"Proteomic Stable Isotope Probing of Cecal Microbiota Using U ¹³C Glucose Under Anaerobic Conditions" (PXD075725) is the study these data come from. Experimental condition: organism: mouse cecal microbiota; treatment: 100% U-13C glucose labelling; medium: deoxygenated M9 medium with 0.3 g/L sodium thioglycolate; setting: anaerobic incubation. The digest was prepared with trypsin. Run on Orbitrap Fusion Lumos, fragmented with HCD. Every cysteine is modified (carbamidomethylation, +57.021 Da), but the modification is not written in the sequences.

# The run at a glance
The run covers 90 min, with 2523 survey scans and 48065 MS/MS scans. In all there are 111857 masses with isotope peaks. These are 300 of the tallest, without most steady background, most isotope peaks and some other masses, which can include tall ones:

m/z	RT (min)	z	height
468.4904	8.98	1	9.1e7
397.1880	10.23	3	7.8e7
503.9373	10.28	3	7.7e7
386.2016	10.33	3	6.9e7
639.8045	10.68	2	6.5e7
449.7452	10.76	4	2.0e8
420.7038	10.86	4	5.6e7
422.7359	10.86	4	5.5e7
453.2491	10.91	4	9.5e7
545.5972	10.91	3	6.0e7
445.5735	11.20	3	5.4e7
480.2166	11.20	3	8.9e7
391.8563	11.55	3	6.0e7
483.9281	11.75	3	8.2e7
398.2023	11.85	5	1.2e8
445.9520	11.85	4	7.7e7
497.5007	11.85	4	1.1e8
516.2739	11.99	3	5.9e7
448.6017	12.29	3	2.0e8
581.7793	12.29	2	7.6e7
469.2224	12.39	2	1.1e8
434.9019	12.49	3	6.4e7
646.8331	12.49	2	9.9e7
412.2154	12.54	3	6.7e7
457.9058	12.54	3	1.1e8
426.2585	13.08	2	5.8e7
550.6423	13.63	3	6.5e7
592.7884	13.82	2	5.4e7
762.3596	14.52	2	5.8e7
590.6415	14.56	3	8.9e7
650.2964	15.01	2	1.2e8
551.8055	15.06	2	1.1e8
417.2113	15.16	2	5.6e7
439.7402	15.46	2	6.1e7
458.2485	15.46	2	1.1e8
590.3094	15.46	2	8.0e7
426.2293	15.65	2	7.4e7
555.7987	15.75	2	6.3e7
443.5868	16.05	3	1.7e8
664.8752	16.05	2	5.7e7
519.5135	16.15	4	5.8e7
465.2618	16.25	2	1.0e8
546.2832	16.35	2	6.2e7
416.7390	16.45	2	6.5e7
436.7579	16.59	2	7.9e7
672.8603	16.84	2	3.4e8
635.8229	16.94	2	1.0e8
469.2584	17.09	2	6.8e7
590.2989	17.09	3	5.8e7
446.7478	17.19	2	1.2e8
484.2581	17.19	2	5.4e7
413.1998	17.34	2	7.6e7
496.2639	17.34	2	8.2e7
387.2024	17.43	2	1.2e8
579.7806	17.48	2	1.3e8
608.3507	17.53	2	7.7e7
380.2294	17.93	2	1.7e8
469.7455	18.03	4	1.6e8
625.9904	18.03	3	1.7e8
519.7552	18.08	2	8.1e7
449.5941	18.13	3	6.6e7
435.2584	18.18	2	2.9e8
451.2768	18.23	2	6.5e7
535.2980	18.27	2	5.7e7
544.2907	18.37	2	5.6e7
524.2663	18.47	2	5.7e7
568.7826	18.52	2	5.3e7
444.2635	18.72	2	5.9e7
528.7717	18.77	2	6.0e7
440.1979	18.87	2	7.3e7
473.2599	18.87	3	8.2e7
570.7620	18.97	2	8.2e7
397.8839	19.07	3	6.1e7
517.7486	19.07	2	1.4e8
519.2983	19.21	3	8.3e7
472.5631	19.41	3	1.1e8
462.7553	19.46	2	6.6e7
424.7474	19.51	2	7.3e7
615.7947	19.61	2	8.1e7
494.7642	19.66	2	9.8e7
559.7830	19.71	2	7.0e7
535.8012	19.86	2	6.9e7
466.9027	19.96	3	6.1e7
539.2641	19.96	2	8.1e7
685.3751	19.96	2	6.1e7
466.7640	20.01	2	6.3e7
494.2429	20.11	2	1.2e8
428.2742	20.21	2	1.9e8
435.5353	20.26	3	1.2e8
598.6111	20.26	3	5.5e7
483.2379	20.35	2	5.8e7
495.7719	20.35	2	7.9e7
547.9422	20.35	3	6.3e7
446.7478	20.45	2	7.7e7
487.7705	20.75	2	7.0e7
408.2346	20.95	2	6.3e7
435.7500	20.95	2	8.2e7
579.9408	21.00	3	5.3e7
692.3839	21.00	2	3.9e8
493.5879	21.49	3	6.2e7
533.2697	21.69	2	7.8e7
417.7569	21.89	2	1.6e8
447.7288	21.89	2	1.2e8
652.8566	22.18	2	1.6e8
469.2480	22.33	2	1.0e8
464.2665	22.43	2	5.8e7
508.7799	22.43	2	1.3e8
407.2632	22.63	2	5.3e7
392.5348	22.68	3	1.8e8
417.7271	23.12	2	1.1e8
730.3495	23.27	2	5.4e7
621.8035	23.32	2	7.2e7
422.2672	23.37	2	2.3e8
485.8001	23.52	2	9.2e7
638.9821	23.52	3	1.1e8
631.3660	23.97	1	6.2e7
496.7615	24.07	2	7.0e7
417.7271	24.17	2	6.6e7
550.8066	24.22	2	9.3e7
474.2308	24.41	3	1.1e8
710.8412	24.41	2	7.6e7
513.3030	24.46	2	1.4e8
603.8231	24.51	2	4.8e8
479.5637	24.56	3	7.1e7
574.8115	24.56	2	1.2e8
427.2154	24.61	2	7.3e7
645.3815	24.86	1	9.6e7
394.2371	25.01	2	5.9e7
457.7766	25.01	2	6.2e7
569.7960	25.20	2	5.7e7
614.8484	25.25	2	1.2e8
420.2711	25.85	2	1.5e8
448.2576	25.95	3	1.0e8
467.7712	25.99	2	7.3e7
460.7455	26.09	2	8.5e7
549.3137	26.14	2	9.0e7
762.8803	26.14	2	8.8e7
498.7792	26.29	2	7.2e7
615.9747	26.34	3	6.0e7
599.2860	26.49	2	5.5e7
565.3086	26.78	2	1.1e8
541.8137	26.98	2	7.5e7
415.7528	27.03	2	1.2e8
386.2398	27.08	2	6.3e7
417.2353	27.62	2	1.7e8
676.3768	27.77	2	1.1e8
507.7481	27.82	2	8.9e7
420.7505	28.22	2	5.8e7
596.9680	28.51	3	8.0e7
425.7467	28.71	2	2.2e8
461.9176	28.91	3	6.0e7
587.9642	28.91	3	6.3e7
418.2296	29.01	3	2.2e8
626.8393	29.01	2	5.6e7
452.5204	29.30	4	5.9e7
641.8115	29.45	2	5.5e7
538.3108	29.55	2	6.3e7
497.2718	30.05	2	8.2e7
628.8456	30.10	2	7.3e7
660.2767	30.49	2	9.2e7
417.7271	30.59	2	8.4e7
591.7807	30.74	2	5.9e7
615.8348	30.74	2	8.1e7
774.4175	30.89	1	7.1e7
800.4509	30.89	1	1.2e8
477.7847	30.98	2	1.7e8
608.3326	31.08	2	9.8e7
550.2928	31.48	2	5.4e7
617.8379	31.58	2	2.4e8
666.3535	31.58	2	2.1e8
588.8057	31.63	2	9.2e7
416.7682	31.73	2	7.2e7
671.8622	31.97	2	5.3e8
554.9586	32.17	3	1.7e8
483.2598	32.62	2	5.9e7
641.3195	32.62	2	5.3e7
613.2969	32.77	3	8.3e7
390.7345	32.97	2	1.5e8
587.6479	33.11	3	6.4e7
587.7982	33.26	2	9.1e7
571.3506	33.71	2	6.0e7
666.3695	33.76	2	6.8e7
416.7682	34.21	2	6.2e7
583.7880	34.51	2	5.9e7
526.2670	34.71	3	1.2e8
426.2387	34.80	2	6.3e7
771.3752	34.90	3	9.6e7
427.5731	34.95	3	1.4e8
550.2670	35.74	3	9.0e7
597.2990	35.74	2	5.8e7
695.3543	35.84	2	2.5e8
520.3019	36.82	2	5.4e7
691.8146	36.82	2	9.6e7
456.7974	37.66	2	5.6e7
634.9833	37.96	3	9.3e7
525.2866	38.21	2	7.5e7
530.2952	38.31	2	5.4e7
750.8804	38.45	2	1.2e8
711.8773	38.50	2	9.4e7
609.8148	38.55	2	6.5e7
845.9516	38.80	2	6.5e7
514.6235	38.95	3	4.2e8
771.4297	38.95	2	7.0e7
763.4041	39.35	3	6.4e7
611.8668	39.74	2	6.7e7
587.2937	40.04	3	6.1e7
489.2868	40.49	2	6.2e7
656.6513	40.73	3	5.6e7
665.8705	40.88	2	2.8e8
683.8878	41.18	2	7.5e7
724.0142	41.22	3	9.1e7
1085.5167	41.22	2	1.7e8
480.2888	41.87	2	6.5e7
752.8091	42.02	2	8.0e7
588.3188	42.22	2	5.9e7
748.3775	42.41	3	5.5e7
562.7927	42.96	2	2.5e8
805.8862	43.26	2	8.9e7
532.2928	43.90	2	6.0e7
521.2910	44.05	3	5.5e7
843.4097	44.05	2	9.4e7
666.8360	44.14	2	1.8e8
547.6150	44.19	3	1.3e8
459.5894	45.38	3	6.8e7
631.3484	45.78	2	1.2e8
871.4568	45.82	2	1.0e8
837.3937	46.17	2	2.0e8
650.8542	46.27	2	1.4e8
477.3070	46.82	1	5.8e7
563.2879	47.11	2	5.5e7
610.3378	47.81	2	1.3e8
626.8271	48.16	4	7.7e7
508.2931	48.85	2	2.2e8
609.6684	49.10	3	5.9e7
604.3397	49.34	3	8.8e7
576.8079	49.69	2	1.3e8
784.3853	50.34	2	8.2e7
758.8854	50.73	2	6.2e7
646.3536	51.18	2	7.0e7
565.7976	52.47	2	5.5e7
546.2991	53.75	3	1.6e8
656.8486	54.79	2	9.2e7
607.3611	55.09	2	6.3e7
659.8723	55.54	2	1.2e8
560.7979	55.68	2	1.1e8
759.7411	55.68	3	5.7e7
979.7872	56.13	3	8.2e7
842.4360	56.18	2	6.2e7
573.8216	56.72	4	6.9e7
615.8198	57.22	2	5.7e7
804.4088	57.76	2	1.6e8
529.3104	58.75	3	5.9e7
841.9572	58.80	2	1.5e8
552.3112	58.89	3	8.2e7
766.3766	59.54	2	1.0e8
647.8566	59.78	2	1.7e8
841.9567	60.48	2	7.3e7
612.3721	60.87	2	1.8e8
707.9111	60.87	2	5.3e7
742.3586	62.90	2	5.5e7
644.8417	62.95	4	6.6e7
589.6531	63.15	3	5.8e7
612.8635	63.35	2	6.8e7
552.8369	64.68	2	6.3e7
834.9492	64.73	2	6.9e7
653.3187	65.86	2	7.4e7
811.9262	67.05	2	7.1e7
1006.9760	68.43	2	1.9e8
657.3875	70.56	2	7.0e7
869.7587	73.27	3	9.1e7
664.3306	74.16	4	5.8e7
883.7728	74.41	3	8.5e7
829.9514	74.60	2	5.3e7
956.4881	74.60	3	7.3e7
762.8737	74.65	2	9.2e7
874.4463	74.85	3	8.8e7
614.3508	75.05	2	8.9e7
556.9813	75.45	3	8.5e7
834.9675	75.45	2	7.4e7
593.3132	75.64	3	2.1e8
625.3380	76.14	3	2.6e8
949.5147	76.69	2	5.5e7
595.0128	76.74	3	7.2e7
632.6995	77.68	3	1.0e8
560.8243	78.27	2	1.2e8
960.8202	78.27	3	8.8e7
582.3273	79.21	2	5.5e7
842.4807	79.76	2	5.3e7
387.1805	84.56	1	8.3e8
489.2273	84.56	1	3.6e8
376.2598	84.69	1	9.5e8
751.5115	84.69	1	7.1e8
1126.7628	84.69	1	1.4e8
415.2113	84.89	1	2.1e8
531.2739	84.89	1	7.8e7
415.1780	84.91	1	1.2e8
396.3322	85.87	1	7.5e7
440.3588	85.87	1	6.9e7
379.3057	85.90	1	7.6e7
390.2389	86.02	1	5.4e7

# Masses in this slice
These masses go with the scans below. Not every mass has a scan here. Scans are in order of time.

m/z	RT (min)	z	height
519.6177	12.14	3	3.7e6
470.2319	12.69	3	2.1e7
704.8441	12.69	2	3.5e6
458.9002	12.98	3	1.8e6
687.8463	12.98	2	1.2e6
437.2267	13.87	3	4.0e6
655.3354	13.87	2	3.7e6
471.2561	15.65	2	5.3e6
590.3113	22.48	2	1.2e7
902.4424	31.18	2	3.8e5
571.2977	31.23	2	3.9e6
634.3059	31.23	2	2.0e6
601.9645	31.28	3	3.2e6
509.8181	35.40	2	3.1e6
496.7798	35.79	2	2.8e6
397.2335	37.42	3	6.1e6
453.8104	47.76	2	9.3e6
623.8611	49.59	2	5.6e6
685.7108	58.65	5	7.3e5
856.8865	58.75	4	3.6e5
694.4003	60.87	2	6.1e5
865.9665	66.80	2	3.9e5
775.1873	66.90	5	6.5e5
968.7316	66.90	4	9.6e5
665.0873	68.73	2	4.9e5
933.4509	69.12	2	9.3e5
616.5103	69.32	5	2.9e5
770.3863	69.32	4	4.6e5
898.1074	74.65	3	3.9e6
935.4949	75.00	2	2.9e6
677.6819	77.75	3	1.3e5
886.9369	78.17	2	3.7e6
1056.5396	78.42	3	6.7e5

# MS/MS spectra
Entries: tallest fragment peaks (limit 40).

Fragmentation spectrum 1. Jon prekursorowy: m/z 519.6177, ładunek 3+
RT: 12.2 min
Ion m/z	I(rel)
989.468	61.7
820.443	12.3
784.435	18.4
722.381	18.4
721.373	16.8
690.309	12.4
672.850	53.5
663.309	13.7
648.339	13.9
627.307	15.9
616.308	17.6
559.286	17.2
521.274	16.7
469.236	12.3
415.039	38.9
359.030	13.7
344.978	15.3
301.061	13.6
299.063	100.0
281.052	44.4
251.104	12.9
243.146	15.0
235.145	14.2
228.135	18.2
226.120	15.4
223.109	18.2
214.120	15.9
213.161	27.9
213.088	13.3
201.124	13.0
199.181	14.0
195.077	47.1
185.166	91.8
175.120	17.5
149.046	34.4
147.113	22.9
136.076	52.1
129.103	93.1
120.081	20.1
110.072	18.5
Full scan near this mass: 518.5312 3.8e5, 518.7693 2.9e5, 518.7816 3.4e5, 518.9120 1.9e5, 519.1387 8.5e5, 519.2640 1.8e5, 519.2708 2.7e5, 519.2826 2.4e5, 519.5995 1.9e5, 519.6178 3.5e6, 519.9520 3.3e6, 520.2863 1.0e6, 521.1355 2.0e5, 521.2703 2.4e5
Sequence: LVINKPTQGSDSAAR
How sure: 0.99
Matched peaks: y1 = 175.12 | y7 = 663.31 | y10 = 989.47 | y11++ = 559.29 | y12++ = 616.31 | y13++ = 672.85 | y14++ = 722.38 | b2 = 213.16 | a2 = 185.17

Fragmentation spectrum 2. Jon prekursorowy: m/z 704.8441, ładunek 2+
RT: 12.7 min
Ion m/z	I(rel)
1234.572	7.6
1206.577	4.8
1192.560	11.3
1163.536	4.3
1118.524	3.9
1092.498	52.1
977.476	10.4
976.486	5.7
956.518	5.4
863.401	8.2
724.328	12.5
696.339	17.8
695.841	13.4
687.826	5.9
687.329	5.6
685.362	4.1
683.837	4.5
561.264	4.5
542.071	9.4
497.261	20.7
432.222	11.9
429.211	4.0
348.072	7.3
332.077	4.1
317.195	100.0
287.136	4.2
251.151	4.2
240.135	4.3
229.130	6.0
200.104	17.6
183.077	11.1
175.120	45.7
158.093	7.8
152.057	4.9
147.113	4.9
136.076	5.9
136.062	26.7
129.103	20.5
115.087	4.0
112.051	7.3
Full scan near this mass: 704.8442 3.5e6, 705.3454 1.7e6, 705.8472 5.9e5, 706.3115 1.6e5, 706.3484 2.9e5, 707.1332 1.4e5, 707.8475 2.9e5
Sequence: AQSELRYEDAAR
How sure: 0.99
Matched peaks: y1 = 175.12 | y3 = 317.20 | y4 = 432.22 | y5 = 561.26 | y6 = 724.33 | y8++ = 497.26 | b2 = 200.10 | b3 = 287.14 | b6 = 685.36 | b8 = 977.48 | b9 = 1092.50 | b10 = 1163.54 | b11 = 1234.57 | y1-NH3 = 158.09 | y2-NH3 = 229.13 | y7-NH3 = 863.40 | y8-NH3 = 976.49 | y10-NH3 = 1192.56 | b2-NH3 = 183.08 | a11 = 1206.58 | precursor-H2O++ = 695.84 | precursor-NH3++ = 696.34 | immonium Y = 136.08

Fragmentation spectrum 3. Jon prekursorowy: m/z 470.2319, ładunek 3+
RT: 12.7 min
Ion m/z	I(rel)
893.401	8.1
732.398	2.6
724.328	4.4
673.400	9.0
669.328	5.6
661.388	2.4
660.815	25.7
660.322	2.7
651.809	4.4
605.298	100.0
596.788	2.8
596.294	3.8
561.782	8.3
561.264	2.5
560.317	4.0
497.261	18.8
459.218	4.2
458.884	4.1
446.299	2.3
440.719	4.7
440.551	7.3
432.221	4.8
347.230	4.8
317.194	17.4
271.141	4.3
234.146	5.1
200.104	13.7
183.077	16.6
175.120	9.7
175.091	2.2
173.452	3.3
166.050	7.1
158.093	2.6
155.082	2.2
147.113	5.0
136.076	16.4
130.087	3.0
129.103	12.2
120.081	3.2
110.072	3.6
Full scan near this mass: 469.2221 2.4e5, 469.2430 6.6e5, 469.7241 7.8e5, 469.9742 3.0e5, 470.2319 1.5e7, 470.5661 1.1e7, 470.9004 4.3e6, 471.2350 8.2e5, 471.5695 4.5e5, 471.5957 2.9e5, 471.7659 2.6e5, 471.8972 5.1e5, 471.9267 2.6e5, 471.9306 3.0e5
The same neutral mass as scan 2, in a different charge state and at about the same time. The peaks in common include scan 2's b2, y1, y3, y4, y5, y6 and y8++.
Sequence: AQSELRYEDAAR
How sure: 0.99
Matched peaks: y1 = 175.12 | y3 = 317.19 | y4 = 432.22 | y5 = 561.26 | y6 = 724.33 | y7++ = 440.72 | y8++ = 497.26 | y9++ = 561.78 | y10++ = 605.30 | y11++ = 669.33 | b2 = 200.10 | y1-NH3 = 158.09 | y10-H2O++ = 596.29 | y10-NH3++ = 596.79 | y11-H2O++ = 660.32 | y11-NH3++ = 660.82 | b2-NH3 = 183.08 | immonium Y = 136.08

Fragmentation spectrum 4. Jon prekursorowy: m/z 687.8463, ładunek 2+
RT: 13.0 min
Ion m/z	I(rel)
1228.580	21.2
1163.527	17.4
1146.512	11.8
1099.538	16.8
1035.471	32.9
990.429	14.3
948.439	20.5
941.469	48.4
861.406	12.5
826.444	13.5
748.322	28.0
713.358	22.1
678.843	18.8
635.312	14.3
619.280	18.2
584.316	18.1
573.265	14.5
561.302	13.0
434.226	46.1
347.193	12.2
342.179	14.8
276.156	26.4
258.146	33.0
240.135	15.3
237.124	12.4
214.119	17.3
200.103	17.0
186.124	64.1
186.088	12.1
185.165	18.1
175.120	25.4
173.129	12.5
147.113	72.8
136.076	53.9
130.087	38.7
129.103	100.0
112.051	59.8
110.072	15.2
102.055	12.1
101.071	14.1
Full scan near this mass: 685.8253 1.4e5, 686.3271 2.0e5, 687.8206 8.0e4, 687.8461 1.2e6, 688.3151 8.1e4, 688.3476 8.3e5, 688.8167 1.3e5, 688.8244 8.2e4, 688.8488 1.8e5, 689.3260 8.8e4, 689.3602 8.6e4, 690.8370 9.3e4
Sequence: AQRIDEIDSAEK
How sure: 0.99
Matched peaks: y1 = 147.11 | y2 = 276.16 | y3 = 347.19 | y4 = 434.23 | b2 = 200.10 | b5 = 584.32 | b6 = 713.36 | b7 = 826.44 | b8 = 941.47 | b10 = 1099.54 | b11 = 1228.58 | y1-H2O = 129.10 | y1-NH3 = 130.09 | y2-H2O = 258.15 | precursor-H2O++ = 678.84 | immonium Q = 101.07 | immonium E = 102.06

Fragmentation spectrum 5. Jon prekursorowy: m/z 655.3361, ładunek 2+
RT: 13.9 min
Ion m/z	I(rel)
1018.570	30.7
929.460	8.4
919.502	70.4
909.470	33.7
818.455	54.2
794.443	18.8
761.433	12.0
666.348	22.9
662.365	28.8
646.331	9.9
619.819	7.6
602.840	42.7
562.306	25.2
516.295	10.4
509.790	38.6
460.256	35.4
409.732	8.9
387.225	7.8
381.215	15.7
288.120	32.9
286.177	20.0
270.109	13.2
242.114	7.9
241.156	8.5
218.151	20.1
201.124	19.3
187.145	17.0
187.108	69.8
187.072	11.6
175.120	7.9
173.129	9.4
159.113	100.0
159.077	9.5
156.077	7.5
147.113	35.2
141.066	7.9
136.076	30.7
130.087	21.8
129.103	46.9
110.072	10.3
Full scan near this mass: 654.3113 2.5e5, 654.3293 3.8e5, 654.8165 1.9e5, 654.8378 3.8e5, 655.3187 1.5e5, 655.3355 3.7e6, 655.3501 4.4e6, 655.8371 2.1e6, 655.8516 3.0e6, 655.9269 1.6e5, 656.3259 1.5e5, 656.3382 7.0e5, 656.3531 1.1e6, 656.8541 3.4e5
Sequence: ADTIDKGVEYAK
How sure: 0.99
Matched peaks: y1 = 147.11 | y2 = 218.15 | y3 = 381.22 | y6 = 666.35 | y7 = 794.44 | y8 = 909.47 | y10++ = 562.31 | y11++ = 619.82 | b2 = 187.07 | b3 = 288.12 | b9 = 929.46 | y1-H2O = 129.10 | y1-NH3 = 130.09 | y2-NH3 = 201.12 | b3-H2O = 270.11 | a2 = 159.08 | precursor-H2O++ = 646.33 | immonium Y = 136.08

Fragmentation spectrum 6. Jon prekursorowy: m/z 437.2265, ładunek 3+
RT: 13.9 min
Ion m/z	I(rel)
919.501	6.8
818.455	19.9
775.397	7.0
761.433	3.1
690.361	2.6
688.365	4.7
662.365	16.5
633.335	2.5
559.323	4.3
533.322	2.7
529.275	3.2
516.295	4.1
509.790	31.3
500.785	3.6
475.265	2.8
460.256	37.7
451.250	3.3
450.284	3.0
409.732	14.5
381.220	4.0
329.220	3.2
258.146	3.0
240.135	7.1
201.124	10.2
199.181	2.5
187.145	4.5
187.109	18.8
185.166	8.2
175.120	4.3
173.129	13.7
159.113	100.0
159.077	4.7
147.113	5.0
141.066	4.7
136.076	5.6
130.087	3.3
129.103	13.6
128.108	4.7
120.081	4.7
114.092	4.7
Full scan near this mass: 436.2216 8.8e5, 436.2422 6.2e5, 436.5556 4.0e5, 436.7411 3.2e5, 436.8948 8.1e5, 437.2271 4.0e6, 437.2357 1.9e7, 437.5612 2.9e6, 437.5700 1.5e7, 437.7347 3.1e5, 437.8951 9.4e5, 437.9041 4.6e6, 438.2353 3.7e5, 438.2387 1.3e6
Sequence: ADTIDKGVEYAK
How sure: 0.60
Matched peaks: y1 = 147.11 | y3 = 381.22 | y1-H2O = 129.10 | y1-NH3 = 130.09 | y2-NH3 = 201.12 | a2 = 159.08 | immonium Y = 136.08

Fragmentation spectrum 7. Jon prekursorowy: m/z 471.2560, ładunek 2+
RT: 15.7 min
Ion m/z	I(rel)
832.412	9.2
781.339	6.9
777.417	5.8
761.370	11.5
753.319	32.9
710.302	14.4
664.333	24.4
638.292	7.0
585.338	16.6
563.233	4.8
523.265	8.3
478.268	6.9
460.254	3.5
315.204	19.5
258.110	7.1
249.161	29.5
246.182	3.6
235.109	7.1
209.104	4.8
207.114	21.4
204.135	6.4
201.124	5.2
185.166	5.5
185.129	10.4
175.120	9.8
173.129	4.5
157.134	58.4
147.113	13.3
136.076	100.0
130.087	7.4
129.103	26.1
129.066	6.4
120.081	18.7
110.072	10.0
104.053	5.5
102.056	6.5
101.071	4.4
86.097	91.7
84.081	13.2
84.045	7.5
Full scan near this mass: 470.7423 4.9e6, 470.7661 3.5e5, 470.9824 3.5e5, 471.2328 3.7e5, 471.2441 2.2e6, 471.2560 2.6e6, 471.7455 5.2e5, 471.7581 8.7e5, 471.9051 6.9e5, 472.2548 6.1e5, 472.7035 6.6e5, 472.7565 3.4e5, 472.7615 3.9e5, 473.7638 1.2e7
Sequence: AGEVPEAIR
How sure: 0.95
Matched peaks: y1 = 175.12 | y5 = 585.34 | b2 = 129.07 | b3 = 258.11 | a2 = 101.07 | immonium E-H2O = 84.05 | immonium L/I = 86.10 | immonium E = 102.06

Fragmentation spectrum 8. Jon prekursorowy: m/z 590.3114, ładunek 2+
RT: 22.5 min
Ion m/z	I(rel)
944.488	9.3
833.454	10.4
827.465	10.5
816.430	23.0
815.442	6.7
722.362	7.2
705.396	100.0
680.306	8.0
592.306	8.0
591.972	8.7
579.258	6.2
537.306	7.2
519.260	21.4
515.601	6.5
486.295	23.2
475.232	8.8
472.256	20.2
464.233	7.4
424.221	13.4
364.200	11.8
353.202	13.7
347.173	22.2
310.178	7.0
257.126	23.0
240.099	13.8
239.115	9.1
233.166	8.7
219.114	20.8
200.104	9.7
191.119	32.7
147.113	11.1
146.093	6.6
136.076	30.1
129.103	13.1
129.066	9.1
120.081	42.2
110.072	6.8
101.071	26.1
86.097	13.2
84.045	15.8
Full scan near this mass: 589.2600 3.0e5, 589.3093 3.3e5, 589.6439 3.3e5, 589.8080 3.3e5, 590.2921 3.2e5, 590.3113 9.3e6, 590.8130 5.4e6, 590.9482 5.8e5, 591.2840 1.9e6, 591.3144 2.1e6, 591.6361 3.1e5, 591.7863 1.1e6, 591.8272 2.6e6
Sequence: FAQQPALNYK
How sure: 0.99
Matched peaks: y1 = 147.11 | y2 = 310.18 | y3 = 424.22 | y4 = 537.31 | y6 = 705.40 | y6++ = 353.20 | y7 = 833.45 | b2 = 219.11 | b3 = 347.17 | b4 = 475.23 | y1-H2O = 129.10 | y7-NH3 = 816.43 | y8-NH3 = 944.49 | a2 = 191.12 | internal AQ = 200.10 | internal QQ = 257.13 | immonium Q-NH3 = 84.05 | immonium L/I = 86.10 | immonium Q = 101.07 | immonium F = 120.08 | immonium Y = 136.08

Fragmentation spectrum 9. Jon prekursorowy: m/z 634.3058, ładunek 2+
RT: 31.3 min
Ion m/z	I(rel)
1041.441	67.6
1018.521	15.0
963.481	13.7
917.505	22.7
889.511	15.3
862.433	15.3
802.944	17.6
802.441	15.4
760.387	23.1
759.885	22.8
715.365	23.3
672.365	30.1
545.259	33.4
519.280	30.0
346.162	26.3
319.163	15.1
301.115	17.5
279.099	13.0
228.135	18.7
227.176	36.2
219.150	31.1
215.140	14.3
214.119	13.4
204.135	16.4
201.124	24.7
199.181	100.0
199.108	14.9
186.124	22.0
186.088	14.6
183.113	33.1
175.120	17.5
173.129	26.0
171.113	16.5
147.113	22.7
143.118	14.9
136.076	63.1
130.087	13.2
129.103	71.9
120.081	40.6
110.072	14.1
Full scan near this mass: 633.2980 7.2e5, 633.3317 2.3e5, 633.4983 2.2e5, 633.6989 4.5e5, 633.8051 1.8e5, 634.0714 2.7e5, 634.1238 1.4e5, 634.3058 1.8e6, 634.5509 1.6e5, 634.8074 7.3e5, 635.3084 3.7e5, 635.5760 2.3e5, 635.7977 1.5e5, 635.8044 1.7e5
Sequence: LLSGDYDIDEK
How sure: 0.60
Matched peaks: y1 = 147.11 | y9 = 1041.44 | b2 = 227.18 | y1-H2O = 129.10 | y1-NH3 = 130.09 | a2 = 199.18 | immonium Y = 136.08

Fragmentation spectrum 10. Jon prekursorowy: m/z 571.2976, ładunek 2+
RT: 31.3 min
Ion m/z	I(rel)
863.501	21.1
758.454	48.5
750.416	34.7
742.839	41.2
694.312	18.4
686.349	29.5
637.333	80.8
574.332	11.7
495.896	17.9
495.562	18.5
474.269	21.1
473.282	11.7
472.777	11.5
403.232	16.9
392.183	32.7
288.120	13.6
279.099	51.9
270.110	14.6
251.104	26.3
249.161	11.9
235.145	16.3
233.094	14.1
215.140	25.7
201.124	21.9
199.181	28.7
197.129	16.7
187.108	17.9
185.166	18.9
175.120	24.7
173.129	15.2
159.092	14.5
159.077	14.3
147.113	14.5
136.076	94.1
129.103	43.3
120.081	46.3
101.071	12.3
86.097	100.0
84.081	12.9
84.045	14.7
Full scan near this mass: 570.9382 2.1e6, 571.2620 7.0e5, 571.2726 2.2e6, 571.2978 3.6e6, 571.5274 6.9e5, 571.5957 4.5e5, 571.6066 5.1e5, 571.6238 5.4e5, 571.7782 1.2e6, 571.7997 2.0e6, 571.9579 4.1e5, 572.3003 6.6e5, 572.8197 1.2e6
Sequence: YDLIYAGAQK
How sure: 0.75
Other possibilities: YDIIYAGAQK (confidence 0.20)
The sequence fits with Ile and with Leu.
Matched peaks, assuming the first: y1 = 147.11 | y4 = 403.23 | y5 = 474.27 | y6 = 637.33 | y7 = 750.42 | y8 = 863.50 | b2 = 279.10 | b3 = 392.18 | y1-H2O = 129.10 | a2 = 251.10 | immonium Q-NH3 = 84.05 | immonium K-NH3 = 84.08 | immonium L/I = 86.10 | immonium Q = 101.07 | immonium Y = 136.08

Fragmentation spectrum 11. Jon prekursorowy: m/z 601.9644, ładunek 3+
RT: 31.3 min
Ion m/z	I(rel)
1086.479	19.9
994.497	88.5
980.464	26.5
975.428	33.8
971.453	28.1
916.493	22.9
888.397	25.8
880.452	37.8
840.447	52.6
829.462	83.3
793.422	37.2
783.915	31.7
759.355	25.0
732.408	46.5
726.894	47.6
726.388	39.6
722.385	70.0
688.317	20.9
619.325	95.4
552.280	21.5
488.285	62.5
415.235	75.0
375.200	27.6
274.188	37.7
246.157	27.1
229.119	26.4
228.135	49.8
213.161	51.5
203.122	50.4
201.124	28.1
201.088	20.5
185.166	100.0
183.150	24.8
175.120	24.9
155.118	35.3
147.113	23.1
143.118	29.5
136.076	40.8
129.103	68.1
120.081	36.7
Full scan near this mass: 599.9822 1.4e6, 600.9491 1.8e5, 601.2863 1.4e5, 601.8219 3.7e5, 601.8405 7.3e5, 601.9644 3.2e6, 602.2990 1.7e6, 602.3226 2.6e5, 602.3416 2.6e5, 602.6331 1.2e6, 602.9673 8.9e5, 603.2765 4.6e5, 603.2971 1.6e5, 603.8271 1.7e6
Sequence: TKEEAEAESPLMLEAR
How sure: 0.99
Matched peaks: y1 = 175.12 | y2 = 246.16 | y3 = 375.20 | y4 = 488.29 | y5 = 619.33 | y6 = 732.41 | y7 = 829.46 | y7++ = 415.24 | y8 = 916.49 | b6 = 688.32 | b7 = 759.36 | b8 = 888.40 | b9 = 975.43

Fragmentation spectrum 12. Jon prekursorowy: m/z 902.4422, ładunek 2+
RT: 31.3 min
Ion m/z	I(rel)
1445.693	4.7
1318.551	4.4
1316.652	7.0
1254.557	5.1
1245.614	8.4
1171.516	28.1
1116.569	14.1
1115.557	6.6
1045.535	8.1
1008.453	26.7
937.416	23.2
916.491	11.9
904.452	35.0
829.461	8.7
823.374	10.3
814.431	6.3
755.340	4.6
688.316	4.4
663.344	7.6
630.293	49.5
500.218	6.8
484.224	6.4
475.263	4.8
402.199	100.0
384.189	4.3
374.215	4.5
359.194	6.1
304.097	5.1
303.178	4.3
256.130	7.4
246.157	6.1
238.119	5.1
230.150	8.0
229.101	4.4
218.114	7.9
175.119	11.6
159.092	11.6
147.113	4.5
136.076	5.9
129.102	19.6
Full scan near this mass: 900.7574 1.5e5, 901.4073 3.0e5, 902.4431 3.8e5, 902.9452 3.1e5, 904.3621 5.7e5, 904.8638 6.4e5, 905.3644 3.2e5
Same neutral mass as scan 11, at another charge and at about the same time. The peaks in common include that scan's b6, y1, y2, y7 and y8.
Sequence: TKEEAEAESPLMLEAR
How sure: 0.99
Matched peaks: y1 = 175.12 | y2 = 246.16 | y7 = 829.46 | y8 = 916.49 | y9 = 1045.54 | y10 = 1116.57 | y11 = 1245.61 | y12 = 1316.65 | y13 = 1445.69 | b2 = 230.15 | b3 = 359.19 | b6 = 688.32

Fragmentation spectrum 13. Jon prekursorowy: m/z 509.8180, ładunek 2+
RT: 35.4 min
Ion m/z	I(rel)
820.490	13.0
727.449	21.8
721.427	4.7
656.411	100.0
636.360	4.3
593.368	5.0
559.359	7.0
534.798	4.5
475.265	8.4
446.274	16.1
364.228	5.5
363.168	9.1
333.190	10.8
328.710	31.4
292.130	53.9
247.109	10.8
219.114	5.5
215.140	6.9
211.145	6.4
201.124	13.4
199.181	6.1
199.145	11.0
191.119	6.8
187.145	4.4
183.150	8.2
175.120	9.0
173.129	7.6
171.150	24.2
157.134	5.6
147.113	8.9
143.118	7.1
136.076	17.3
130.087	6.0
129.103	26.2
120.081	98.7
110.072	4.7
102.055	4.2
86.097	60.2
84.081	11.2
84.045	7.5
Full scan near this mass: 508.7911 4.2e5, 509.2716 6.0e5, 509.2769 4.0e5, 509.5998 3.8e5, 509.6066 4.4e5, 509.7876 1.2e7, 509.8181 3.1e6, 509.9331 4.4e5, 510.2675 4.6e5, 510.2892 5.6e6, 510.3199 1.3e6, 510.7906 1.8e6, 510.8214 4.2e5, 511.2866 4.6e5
Sequence: VVVQFVVTK
How sure: 0.99
Matched peaks: y1 = 147.11 | y5 = 593.37 | y6 = 721.43 | y7 = 820.49 | b2 = 199.15 | y1-H2O = 129.10 | y1-NH3 = 130.09 | y4-NH3++ = 215.14 | a2 = 171.15 | immonium Q-NH3 = 84.05 | immonium K-NH3 = 84.08 | immonium F = 120.08
Probable co-eluting peptide: SGFAPIIGTR, charge 2, m/z 509.79; its peaks: y1 = 175.12 | b3 = 292.13 | y3 = 333.19 | b4 = 363.17 | y4 = 446.27 | y5 = 559.36 | y6 = 656.41 | y7 = 727.45

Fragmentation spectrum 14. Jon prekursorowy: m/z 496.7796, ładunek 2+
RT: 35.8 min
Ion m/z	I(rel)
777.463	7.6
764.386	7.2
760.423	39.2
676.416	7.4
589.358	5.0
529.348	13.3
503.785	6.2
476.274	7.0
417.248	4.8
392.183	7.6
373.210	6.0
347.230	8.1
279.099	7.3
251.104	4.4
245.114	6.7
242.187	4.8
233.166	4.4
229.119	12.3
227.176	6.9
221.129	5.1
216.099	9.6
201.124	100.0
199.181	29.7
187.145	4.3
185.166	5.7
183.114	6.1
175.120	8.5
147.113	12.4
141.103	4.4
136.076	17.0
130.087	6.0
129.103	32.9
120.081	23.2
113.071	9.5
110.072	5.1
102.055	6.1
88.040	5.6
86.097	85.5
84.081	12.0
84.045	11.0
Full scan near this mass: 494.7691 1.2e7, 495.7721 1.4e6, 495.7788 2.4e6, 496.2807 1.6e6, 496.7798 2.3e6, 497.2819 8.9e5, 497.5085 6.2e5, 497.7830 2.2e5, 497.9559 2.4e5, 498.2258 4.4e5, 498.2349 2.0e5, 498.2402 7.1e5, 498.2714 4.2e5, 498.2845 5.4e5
Sequence: TNTFGAILR
How sure: 0.99
Matched peaks: y1 = 175.12 | y5 = 529.35 | y6 = 676.42 | y7 = 777.46 | b2 = 216.10 | immonium L/I = 86.10 | immonium F = 120.08

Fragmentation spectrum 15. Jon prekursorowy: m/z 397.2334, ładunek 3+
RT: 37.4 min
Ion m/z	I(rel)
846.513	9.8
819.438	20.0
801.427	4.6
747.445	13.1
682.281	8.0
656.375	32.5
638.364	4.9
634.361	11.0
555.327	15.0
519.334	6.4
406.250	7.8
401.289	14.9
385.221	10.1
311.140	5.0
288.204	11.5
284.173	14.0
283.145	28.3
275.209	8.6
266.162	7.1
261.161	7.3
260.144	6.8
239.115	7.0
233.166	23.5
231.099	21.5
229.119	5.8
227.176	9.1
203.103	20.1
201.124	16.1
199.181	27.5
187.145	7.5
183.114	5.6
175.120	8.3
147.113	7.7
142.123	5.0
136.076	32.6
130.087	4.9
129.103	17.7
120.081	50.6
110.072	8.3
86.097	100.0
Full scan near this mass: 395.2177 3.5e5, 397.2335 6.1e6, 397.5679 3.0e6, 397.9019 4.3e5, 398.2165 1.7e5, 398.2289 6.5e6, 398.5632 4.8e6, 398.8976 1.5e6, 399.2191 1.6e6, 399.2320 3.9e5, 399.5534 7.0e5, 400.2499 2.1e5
Sequence: no reliable match

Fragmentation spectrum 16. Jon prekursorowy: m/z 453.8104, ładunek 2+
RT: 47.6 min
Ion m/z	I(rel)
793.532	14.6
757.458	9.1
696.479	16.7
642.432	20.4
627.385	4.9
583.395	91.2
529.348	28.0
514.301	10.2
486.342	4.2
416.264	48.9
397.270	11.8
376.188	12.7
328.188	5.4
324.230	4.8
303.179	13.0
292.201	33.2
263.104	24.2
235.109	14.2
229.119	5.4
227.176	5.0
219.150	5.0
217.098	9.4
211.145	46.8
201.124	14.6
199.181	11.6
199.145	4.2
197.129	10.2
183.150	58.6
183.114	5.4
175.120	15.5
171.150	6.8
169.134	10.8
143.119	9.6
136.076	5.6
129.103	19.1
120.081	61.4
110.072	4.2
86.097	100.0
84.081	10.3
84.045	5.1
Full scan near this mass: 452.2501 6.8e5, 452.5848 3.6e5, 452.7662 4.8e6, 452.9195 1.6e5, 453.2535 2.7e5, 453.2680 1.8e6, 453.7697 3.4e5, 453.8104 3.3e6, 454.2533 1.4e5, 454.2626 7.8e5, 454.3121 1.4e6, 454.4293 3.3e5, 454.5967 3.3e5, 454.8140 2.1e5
Sequence: IPLPVIVR
How sure: 0.99
Matched peaks: y1 = 175.12 | y4 = 486.34 | y5 = 583.40 | y5++ = 292.20 | y6 = 696.48 | y7 = 793.53 | y7++ = 397.27 | b2 = 211.15 | b3 = 324.23 | a2 = 183.15 | internal PV-CO = 169.13 | internal PV = 197.13 | immonium L/I = 86.10

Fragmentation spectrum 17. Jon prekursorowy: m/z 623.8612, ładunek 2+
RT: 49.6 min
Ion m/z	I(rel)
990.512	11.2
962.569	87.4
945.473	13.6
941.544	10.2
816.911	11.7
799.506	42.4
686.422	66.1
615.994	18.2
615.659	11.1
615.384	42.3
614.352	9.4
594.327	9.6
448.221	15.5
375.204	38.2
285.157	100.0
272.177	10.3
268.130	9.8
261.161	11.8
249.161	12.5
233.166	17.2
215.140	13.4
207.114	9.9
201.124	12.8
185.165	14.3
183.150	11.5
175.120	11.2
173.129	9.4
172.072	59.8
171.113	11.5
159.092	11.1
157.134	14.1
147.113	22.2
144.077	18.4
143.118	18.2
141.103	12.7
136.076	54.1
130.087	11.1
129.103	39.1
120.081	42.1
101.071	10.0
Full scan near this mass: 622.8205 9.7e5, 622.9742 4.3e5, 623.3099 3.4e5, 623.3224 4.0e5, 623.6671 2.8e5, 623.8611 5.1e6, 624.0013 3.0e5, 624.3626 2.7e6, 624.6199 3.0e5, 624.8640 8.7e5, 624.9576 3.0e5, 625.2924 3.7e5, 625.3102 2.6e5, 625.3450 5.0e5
Sequence: NGIYLAGGGALLK
How sure: 0.99
Matched peaks: y1 = 147.11 | y7 = 615.38 | y8 = 686.42 | y9 = 799.51 | y10 = 962.57 | b2 = 172.07 | b3 = 285.16 | b4 = 448.22 | y1-H2O = 129.10 | y1-NH3 = 130.09 | b3-NH3 = 268.13 | a2 = 144.08 | internal GI-CO = 143.12 | internal GI = 171.11 | immonium Y = 136.08

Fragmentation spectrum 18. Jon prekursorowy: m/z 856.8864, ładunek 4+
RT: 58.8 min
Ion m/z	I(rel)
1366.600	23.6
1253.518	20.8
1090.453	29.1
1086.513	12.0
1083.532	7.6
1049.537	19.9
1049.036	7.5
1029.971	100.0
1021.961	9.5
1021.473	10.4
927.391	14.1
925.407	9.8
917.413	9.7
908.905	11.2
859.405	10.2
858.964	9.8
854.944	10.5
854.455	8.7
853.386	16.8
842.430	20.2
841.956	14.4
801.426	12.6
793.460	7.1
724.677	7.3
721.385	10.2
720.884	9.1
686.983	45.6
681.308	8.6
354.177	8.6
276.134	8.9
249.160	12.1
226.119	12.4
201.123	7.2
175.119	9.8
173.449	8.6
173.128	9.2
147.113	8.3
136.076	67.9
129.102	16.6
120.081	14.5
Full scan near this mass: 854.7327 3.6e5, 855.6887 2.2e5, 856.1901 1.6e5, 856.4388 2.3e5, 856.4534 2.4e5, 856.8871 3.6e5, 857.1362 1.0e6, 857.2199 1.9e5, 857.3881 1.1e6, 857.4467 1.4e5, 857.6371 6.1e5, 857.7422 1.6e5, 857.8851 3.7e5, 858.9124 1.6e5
Sequence: KGMFSMMNYYLPQQGIASMHCSANTDKEGK
How sure: 0.90
Matched peaks: y1 = 147.11 | y16++ = 853.39 | y17++ = 917.41 | y19++ = 1029.97 | y19+++ = 686.98 | y20++ = 1086.51 | y20+++ = 724.68 | b5++ = 276.13 | b8 = 927.39 | b9 = 1090.45 | b10 = 1253.52 | b11 = 1366.60 | y1-H2O = 129.10 | y17-NH3++ = 908.91 | internal PQ = 226.12 | internal PQQ = 354.18 | immonium F = 120.08 | immonium Y = 136.08

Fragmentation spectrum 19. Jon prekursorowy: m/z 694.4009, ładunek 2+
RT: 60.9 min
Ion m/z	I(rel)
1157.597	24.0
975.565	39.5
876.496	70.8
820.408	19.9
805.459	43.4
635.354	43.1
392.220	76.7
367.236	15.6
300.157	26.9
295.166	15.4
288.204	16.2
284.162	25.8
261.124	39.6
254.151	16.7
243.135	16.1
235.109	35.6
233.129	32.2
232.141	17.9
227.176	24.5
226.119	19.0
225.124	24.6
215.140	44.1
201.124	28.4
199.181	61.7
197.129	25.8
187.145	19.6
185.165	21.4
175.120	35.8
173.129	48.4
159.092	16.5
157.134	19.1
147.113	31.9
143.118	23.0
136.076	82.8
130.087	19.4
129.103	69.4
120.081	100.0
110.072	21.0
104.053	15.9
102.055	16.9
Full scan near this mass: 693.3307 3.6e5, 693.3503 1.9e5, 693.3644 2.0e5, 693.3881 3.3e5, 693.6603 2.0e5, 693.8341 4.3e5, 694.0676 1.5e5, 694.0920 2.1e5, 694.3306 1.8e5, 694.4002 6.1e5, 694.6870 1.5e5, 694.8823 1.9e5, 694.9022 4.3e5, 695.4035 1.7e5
Sequence: ELGLVAGIPVTYR
How sure: 0.99
Matched peaks: y1 = 175.12 | y5 = 635.35 | y7 = 805.46 | y8 = 876.50 | y9 = 975.57 | b2 = 243.14 | b3 = 300.16 | b2-H2O = 225.12 | a1 = 102.06 | a2 = 215.14 | internal GIPV = 367.24 | immonium Y = 136.08

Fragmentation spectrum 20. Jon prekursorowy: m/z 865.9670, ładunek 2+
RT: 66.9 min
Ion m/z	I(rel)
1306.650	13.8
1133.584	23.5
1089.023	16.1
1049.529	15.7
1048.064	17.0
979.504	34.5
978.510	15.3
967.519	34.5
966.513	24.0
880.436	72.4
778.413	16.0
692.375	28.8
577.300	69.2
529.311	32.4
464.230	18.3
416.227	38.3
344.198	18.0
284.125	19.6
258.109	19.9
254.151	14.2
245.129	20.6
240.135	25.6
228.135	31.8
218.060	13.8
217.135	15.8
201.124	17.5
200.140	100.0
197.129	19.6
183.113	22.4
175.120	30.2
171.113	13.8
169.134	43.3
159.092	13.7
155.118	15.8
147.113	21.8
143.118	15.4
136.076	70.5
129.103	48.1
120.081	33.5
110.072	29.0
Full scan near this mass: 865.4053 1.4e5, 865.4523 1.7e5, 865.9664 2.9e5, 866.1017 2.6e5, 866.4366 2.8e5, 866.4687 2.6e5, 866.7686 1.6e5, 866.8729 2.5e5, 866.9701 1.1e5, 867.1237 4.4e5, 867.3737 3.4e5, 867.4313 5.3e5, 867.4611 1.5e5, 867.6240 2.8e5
Sequence: ASVVGAITQTTGEVLER
How sure: 0.60
Matched peaks: y1 = 175.12 | y10 = 1133.58 | y15-NH3++ = 778.41 | b3-H2O = 240.14

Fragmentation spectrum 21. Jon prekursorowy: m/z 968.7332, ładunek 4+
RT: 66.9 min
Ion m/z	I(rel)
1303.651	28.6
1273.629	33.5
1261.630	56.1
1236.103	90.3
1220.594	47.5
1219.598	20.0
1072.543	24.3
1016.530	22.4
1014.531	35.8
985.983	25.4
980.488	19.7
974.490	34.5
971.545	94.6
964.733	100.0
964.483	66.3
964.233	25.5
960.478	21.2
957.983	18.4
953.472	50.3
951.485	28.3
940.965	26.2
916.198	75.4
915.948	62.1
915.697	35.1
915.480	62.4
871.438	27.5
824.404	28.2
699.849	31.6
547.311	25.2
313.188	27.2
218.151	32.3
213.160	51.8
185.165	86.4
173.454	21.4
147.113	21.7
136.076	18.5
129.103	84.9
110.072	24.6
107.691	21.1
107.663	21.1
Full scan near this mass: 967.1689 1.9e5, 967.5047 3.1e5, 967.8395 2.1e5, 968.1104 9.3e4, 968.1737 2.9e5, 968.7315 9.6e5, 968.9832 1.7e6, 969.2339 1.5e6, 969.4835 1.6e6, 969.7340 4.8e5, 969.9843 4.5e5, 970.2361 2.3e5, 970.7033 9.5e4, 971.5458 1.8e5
Sequence: LVMENALKDAGMKPEDIDYINLHGTSTPVGDISEAK
How sure: 0.90
Matched peaks: y1 = 147.11 | y2 = 218.15 | y5 = 547.31 | y9 = 915.48 | y10 = 1016.53 | y13 = 1261.63 | y14++ = 699.85 | y18++ = 951.49 | y23++ = 1236.10 | y23+++ = 824.40 | y27+++ = 953.47 | y34+++ = 1220.59 | y34++++ = 915.70 | b2 = 213.16 | b9 = 1014.53 | b12 = 1273.63 | b18++ = 985.98 | y1-H2O = 129.10 | a2 = 185.17 | precursor-H2O++++ = 964.23 | precursor-NH3++++ = 964.48 | immonium H = 110.07 | immonium Y = 136.08 | y34++++ isotope = 915.95 | y34++++ 2nd isotope = 916.20 | precursor-NH3++++ isotope = 964.73

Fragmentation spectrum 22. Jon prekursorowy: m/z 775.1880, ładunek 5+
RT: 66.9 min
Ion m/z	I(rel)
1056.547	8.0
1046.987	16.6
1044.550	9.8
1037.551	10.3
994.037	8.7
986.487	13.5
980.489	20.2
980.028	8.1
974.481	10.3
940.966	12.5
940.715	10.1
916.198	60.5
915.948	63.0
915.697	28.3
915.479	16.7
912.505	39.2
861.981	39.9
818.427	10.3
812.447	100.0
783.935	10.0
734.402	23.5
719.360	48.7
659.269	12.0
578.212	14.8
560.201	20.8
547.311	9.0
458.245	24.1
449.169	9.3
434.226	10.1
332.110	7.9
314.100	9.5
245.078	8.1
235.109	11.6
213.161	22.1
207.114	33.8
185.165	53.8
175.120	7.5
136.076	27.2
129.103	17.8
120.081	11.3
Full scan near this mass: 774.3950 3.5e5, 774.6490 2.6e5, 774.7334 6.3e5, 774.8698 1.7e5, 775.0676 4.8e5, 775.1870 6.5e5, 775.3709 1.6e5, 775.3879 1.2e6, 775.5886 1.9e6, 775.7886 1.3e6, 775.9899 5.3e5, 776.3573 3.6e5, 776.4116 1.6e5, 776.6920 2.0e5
Same neutral mass as scan 21, at another charge and at about the same time. The peaks in common include that scan's b2, y5 and y9.
Sequence: LVMENALKDAGMKPEDIDYINLHGTSTPVGDISEAK
How sure: 0.60
Matched peaks: y4 = 434.23 | y5 = 547.31 | y7 = 719.36 | y8 = 818.43 | y9 = 915.48 | y9++ = 458.25 | b2 = 213.16 | b27+++ = 986.49 | y1-H2O = 129.10 | y20-H2O++ = 1056.55 | a2 = 185.17 | immonium Y = 136.08

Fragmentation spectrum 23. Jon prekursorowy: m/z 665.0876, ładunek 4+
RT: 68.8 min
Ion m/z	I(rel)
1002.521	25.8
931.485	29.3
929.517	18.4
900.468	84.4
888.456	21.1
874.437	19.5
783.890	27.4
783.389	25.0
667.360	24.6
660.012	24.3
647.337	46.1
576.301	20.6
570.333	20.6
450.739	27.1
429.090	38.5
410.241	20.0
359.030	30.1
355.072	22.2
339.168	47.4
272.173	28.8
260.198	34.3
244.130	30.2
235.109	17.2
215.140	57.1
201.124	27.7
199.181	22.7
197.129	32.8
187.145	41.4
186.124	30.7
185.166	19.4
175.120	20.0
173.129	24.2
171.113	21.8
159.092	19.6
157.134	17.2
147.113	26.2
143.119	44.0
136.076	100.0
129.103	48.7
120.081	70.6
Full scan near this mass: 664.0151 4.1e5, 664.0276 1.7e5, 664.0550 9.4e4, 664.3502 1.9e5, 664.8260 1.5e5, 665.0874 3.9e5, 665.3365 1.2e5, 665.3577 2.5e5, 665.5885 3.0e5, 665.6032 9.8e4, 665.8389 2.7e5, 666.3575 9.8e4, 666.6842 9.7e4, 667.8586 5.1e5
Sequence: ELNVYCEIHPFNKIPELDADIK
How sure: 0.60
Matched peaks: y1 = 147.11 | y2 = 260.20 | y8 = 900.47 | y8++ = 450.74 | y1-H2O = 129.10 | y16-NH3++ = 931.49 | b3-H2O = 339.17 | a2 = 215.14 | immonium F = 120.08 | immonium Y = 136.08

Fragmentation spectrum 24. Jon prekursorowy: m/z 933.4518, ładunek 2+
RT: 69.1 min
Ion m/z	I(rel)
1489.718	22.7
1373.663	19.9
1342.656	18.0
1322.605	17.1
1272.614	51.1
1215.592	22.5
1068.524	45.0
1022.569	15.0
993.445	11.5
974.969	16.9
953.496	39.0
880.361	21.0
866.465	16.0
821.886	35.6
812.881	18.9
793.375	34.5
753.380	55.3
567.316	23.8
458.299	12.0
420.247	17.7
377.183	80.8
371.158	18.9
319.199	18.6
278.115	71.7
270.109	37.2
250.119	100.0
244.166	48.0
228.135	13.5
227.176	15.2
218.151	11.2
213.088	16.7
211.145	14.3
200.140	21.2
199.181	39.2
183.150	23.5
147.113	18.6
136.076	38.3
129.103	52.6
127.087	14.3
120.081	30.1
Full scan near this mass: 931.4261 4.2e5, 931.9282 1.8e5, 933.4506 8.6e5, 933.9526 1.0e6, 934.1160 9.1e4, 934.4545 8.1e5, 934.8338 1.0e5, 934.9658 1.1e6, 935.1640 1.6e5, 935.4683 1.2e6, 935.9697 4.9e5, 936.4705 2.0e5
Sequence: NYVFGYEESYGSLIKP
How sure: 0.80
Matched peaks: y2 = 244.17 | y12 = 1342.66 | y13 = 1489.72 | b2 = 278.12 | b3 = 377.18 | a2 = 250.12 | immonium F = 120.08 | immonium Y = 136.08

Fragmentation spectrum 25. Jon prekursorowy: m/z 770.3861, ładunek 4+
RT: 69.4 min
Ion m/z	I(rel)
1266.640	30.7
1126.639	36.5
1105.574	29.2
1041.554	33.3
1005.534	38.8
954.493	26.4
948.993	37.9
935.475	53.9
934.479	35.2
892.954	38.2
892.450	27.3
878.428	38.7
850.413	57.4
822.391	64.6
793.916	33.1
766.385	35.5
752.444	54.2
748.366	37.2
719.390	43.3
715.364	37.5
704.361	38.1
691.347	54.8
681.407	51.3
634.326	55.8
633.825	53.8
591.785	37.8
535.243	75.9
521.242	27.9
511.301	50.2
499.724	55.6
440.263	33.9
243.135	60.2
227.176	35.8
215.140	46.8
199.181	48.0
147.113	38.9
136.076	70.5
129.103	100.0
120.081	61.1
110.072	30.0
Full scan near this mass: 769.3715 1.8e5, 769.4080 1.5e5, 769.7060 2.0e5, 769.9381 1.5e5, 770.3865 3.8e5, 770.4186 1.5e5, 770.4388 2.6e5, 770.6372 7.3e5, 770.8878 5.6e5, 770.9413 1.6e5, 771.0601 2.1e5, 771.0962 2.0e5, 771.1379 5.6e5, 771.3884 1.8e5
Sequence: KGENTAEMHAILAEFGLPYKYPENVEK
How sure: 0.90
Matched peaks: y1 = 147.11 | y6 = 715.36 | y7 = 878.43 | y10 = 1266.64 | y10++ = 633.83 | y15++ = 892.45 | y16++ = 948.99 | y17++ = 1005.53 | b9++ = 499.72 | b10++ = 535.24 | b11++ = 591.79 | b14++ = 748.37 | b16++ = 850.41 | y1-H2O = 129.10 | internal IL-CO = 199.18 | internal IL = 227.18 | immonium H = 110.07 | immonium F = 120.08 | immonium Y = 136.08 | y10++ isotope = 634.33 | y15++ isotope = 892.95

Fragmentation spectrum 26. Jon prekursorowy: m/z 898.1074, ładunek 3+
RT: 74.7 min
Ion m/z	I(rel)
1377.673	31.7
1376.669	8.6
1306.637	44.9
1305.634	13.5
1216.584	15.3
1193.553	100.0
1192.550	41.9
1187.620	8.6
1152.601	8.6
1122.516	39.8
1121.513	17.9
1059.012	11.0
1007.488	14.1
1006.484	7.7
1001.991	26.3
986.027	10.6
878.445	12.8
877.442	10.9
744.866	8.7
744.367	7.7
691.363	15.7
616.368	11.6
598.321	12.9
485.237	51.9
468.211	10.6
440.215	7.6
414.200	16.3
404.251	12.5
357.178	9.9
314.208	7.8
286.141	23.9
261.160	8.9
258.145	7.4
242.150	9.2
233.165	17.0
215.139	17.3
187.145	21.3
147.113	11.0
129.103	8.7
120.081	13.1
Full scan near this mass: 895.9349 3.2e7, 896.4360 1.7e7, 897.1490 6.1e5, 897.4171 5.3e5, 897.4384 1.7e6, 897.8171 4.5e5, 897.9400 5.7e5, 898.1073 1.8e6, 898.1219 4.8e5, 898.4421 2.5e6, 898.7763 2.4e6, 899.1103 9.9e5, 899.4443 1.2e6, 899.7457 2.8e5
Sequence: LFSVENPSAEEGDFRDLLNPDSLK
How sure: 0.60
Matched peaks: y1 = 147.11 | y18++ = 1001.99 | y19++ = 1059.01 | y22++ = 1216.58 | b2 = 261.16 | y1-H2O = 129.10 | a2 = 233.17 | immonium F = 120.08

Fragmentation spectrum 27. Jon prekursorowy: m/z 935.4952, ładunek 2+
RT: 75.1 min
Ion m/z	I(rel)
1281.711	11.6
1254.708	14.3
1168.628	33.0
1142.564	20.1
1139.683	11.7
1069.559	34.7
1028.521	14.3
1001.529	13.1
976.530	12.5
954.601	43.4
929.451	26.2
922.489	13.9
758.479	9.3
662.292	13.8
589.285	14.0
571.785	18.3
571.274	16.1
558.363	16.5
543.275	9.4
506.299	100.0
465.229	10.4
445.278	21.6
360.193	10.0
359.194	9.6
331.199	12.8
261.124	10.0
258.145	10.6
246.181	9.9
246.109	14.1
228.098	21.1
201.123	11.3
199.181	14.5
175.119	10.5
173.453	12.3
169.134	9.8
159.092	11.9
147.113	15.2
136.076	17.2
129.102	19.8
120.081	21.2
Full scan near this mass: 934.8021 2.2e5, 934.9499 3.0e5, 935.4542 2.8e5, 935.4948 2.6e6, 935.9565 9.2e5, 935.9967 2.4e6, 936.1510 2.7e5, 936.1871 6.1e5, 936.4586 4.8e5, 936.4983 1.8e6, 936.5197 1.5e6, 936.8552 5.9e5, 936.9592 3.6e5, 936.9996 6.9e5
Sequence: TSGLTEIVFTDSIPYVK
How sure: 0.99
Matched peaks: y1 = 147.11 | y2 = 246.18 | y4 = 506.30 | y8 = 922.49 | y9 = 1069.56 | y10 = 1168.63 | y11 = 1281.71 | b3 = 246.11 | b4 = 359.19 | b6 = 589.29 | y1-H2O = 129.10 | b3-H2O = 228.10 | b6-H2O = 571.27 | a4 = 331.20 | internal SI = 201.12 | internal SGL = 258.15 | internal PY = 261.12 | internal PYV = 360.19 | immonium F = 120.08 | immonium Y = 136.08

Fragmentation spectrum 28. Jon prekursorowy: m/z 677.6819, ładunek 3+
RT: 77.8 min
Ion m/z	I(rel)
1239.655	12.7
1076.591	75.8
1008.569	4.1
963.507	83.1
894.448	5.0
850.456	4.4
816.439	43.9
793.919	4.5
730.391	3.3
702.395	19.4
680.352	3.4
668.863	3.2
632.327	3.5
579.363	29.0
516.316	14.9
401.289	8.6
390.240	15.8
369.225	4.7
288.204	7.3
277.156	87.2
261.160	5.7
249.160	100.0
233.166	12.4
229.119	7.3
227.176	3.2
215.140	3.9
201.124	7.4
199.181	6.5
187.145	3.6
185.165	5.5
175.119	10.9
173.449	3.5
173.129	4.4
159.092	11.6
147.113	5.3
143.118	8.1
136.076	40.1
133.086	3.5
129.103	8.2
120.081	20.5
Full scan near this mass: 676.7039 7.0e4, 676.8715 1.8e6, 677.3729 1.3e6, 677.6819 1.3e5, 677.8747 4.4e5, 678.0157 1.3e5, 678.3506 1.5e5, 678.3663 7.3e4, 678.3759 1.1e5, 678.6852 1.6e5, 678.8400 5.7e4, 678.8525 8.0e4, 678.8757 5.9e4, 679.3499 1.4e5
Sequence: SNLASM(+15.99)GIYIFNWDILR selected as M+2
How sure: 0.98
Matched peaks: y1 = 175.12 | y2 = 288.20 | y3 = 401.29 | y4 = 516.32 | y5 = 702.40 | y6 = 816.44 | y7 = 963.51 | y8 = 1076.59 | y9 = 1239.66 | internal IL-CO = 199.18 | internal DI-CO = 201.12 | internal IL = 227.18 | internal DI = 229.12 | internal IF-CO = 233.17 | internal IY-CO = 249.16 | internal IF = 261.16 | internal IY = 277.16 | internal IYI = 390.24 | immonium F = 120.08 | immonium Y = 136.08 | immonium W = 159.09

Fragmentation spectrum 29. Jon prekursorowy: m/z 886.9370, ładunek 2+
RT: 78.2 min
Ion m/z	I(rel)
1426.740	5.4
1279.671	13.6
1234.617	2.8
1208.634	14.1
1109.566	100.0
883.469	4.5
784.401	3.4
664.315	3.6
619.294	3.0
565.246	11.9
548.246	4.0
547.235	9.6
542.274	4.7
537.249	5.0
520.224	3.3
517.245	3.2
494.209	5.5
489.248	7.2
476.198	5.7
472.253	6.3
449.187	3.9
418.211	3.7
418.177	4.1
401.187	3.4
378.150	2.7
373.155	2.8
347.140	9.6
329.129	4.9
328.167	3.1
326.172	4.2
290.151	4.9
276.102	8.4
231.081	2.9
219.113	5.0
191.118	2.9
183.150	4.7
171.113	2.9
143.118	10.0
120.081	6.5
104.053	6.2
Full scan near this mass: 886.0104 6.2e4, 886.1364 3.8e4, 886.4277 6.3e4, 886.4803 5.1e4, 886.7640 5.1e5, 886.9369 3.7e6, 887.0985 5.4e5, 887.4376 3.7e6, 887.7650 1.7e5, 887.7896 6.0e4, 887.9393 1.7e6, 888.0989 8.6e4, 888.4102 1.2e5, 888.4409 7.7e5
Sequence: SGMAFAVPEVIEYFGR
How sure: 0.99
Matched peaks: y4 = 542.27 | y6 = 784.40 | y7 = 883.47 | y9 = 1109.57 | y10 = 1208.63 | y11 = 1279.67 | y12 = 1426.74 | b3 = 276.10 | b4 = 347.14 | b5 = 494.21 | b6 = 565.25 | b7 = 664.32 | b4-H2O = 329.13 | b5-H2O = 476.20 | b6-H2O = 547.24 | a6 = 537.25 | internal AV-CO = 143.12 | internal AV = 171.11 | internal AF-CO = 191.12 | internal AF = 219.11 | internal AFA = 290.15 | internal VPE = 326.17 | immonium M = 104.05 | immonium F = 120.08

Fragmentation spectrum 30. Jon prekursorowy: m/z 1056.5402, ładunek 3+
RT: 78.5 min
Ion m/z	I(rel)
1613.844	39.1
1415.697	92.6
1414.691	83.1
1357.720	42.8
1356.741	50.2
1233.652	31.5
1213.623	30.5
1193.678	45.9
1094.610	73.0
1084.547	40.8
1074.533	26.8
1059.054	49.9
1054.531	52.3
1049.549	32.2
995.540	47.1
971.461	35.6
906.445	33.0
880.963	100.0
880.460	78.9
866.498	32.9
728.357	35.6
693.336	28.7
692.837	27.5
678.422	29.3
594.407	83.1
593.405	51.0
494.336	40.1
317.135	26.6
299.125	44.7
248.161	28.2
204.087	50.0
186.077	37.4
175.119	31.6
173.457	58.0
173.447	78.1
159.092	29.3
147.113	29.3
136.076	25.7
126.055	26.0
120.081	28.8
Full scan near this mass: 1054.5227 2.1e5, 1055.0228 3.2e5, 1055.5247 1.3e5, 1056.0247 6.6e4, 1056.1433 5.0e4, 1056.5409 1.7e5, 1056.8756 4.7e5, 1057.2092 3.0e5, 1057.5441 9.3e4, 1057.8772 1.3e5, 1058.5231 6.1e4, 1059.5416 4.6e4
Sequence: VTACKNPAEIGWGAVGAEYVVESTGLFLTK
How sure: 0.90
Matched peaks: y1 = 147.11 | y2 = 248.16 | y6 = 678.42 | y8 = 866.50 | y9 = 995.54 | y10 = 1094.61 | y11 = 1193.68 | y12 = 1356.74 | y15 = 1613.84 | b9 = 971.46 | b10 = 1084.55 | b13++ = 692.84 | b14++ = 728.36 | b18++ = 906.45 | immonium F = 120.08 | immonium Y = 136.08 | immonium W = 159.09 | b13++ isotope = 693.34

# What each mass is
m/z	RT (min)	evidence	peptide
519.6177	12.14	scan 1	LVINKPTQGSDSAAR
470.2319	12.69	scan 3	AQSELRYEDAAR
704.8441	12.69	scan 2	AQSELRYEDAAR
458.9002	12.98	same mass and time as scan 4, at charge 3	AQRIDEIDSAEK
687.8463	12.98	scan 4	AQRIDEIDSAEK
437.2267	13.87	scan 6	ADTIDKGVEYAK (uncertain)
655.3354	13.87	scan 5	ADTIDKGVEYAK
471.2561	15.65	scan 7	AGEVPEAIR
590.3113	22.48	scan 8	FAQQPALNYK
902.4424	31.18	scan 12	TKEEAEAESPLMLEAR
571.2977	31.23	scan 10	YDLIYAGAQK (I or L uncertain)
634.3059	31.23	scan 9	LLSGDYDIDEK (uncertain)
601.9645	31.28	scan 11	TKEEAEAESPLMLEAR
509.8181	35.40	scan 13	VVVQFVVTK
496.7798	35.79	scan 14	TNTFGAILR
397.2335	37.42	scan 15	no label
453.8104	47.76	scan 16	IPLPVIVR
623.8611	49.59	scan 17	NGIYLAGGGALLK
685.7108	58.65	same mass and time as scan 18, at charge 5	KGMFSMMNYYLPQQGIASMHCSANTDKEGK
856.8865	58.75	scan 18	KGMFSMMNYYLPQQGIASMHCSANTDKEGK
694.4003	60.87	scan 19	ELGLVAGIPVTYR
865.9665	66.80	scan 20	ASVVGAITQTTGEVLER (uncertain)
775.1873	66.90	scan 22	LVMENALKDAGMKPEDIDYINLHGTSTPVGDISEAK (uncertain)
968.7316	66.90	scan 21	LVMENALKDAGMKPEDIDYINLHGTSTPVGDISEAK
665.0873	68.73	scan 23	ELNVYCEIHPFNKIPELDADIK (uncertain)
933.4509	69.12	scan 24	NYVFGYEESYGSLIKP (uncertain)
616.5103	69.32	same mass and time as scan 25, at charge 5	KGENTAEMHAILAEFGLPYKYPENVEK
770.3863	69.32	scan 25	KGENTAEMHAILAEFGLPYKYPENVEK
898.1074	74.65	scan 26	LFSVENPSAEEGDFRDLLNPDSLK (uncertain)
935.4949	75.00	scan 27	TSGLTEIVFTDSIPYVK
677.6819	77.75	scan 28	SNLASM(+15.99)GIYIFNWDILR selected as M+2
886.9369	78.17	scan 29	SGMAFAVPEVIEYFGR
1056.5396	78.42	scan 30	VTACKNPAEIGWGAVGAEYVVESTGLFLTK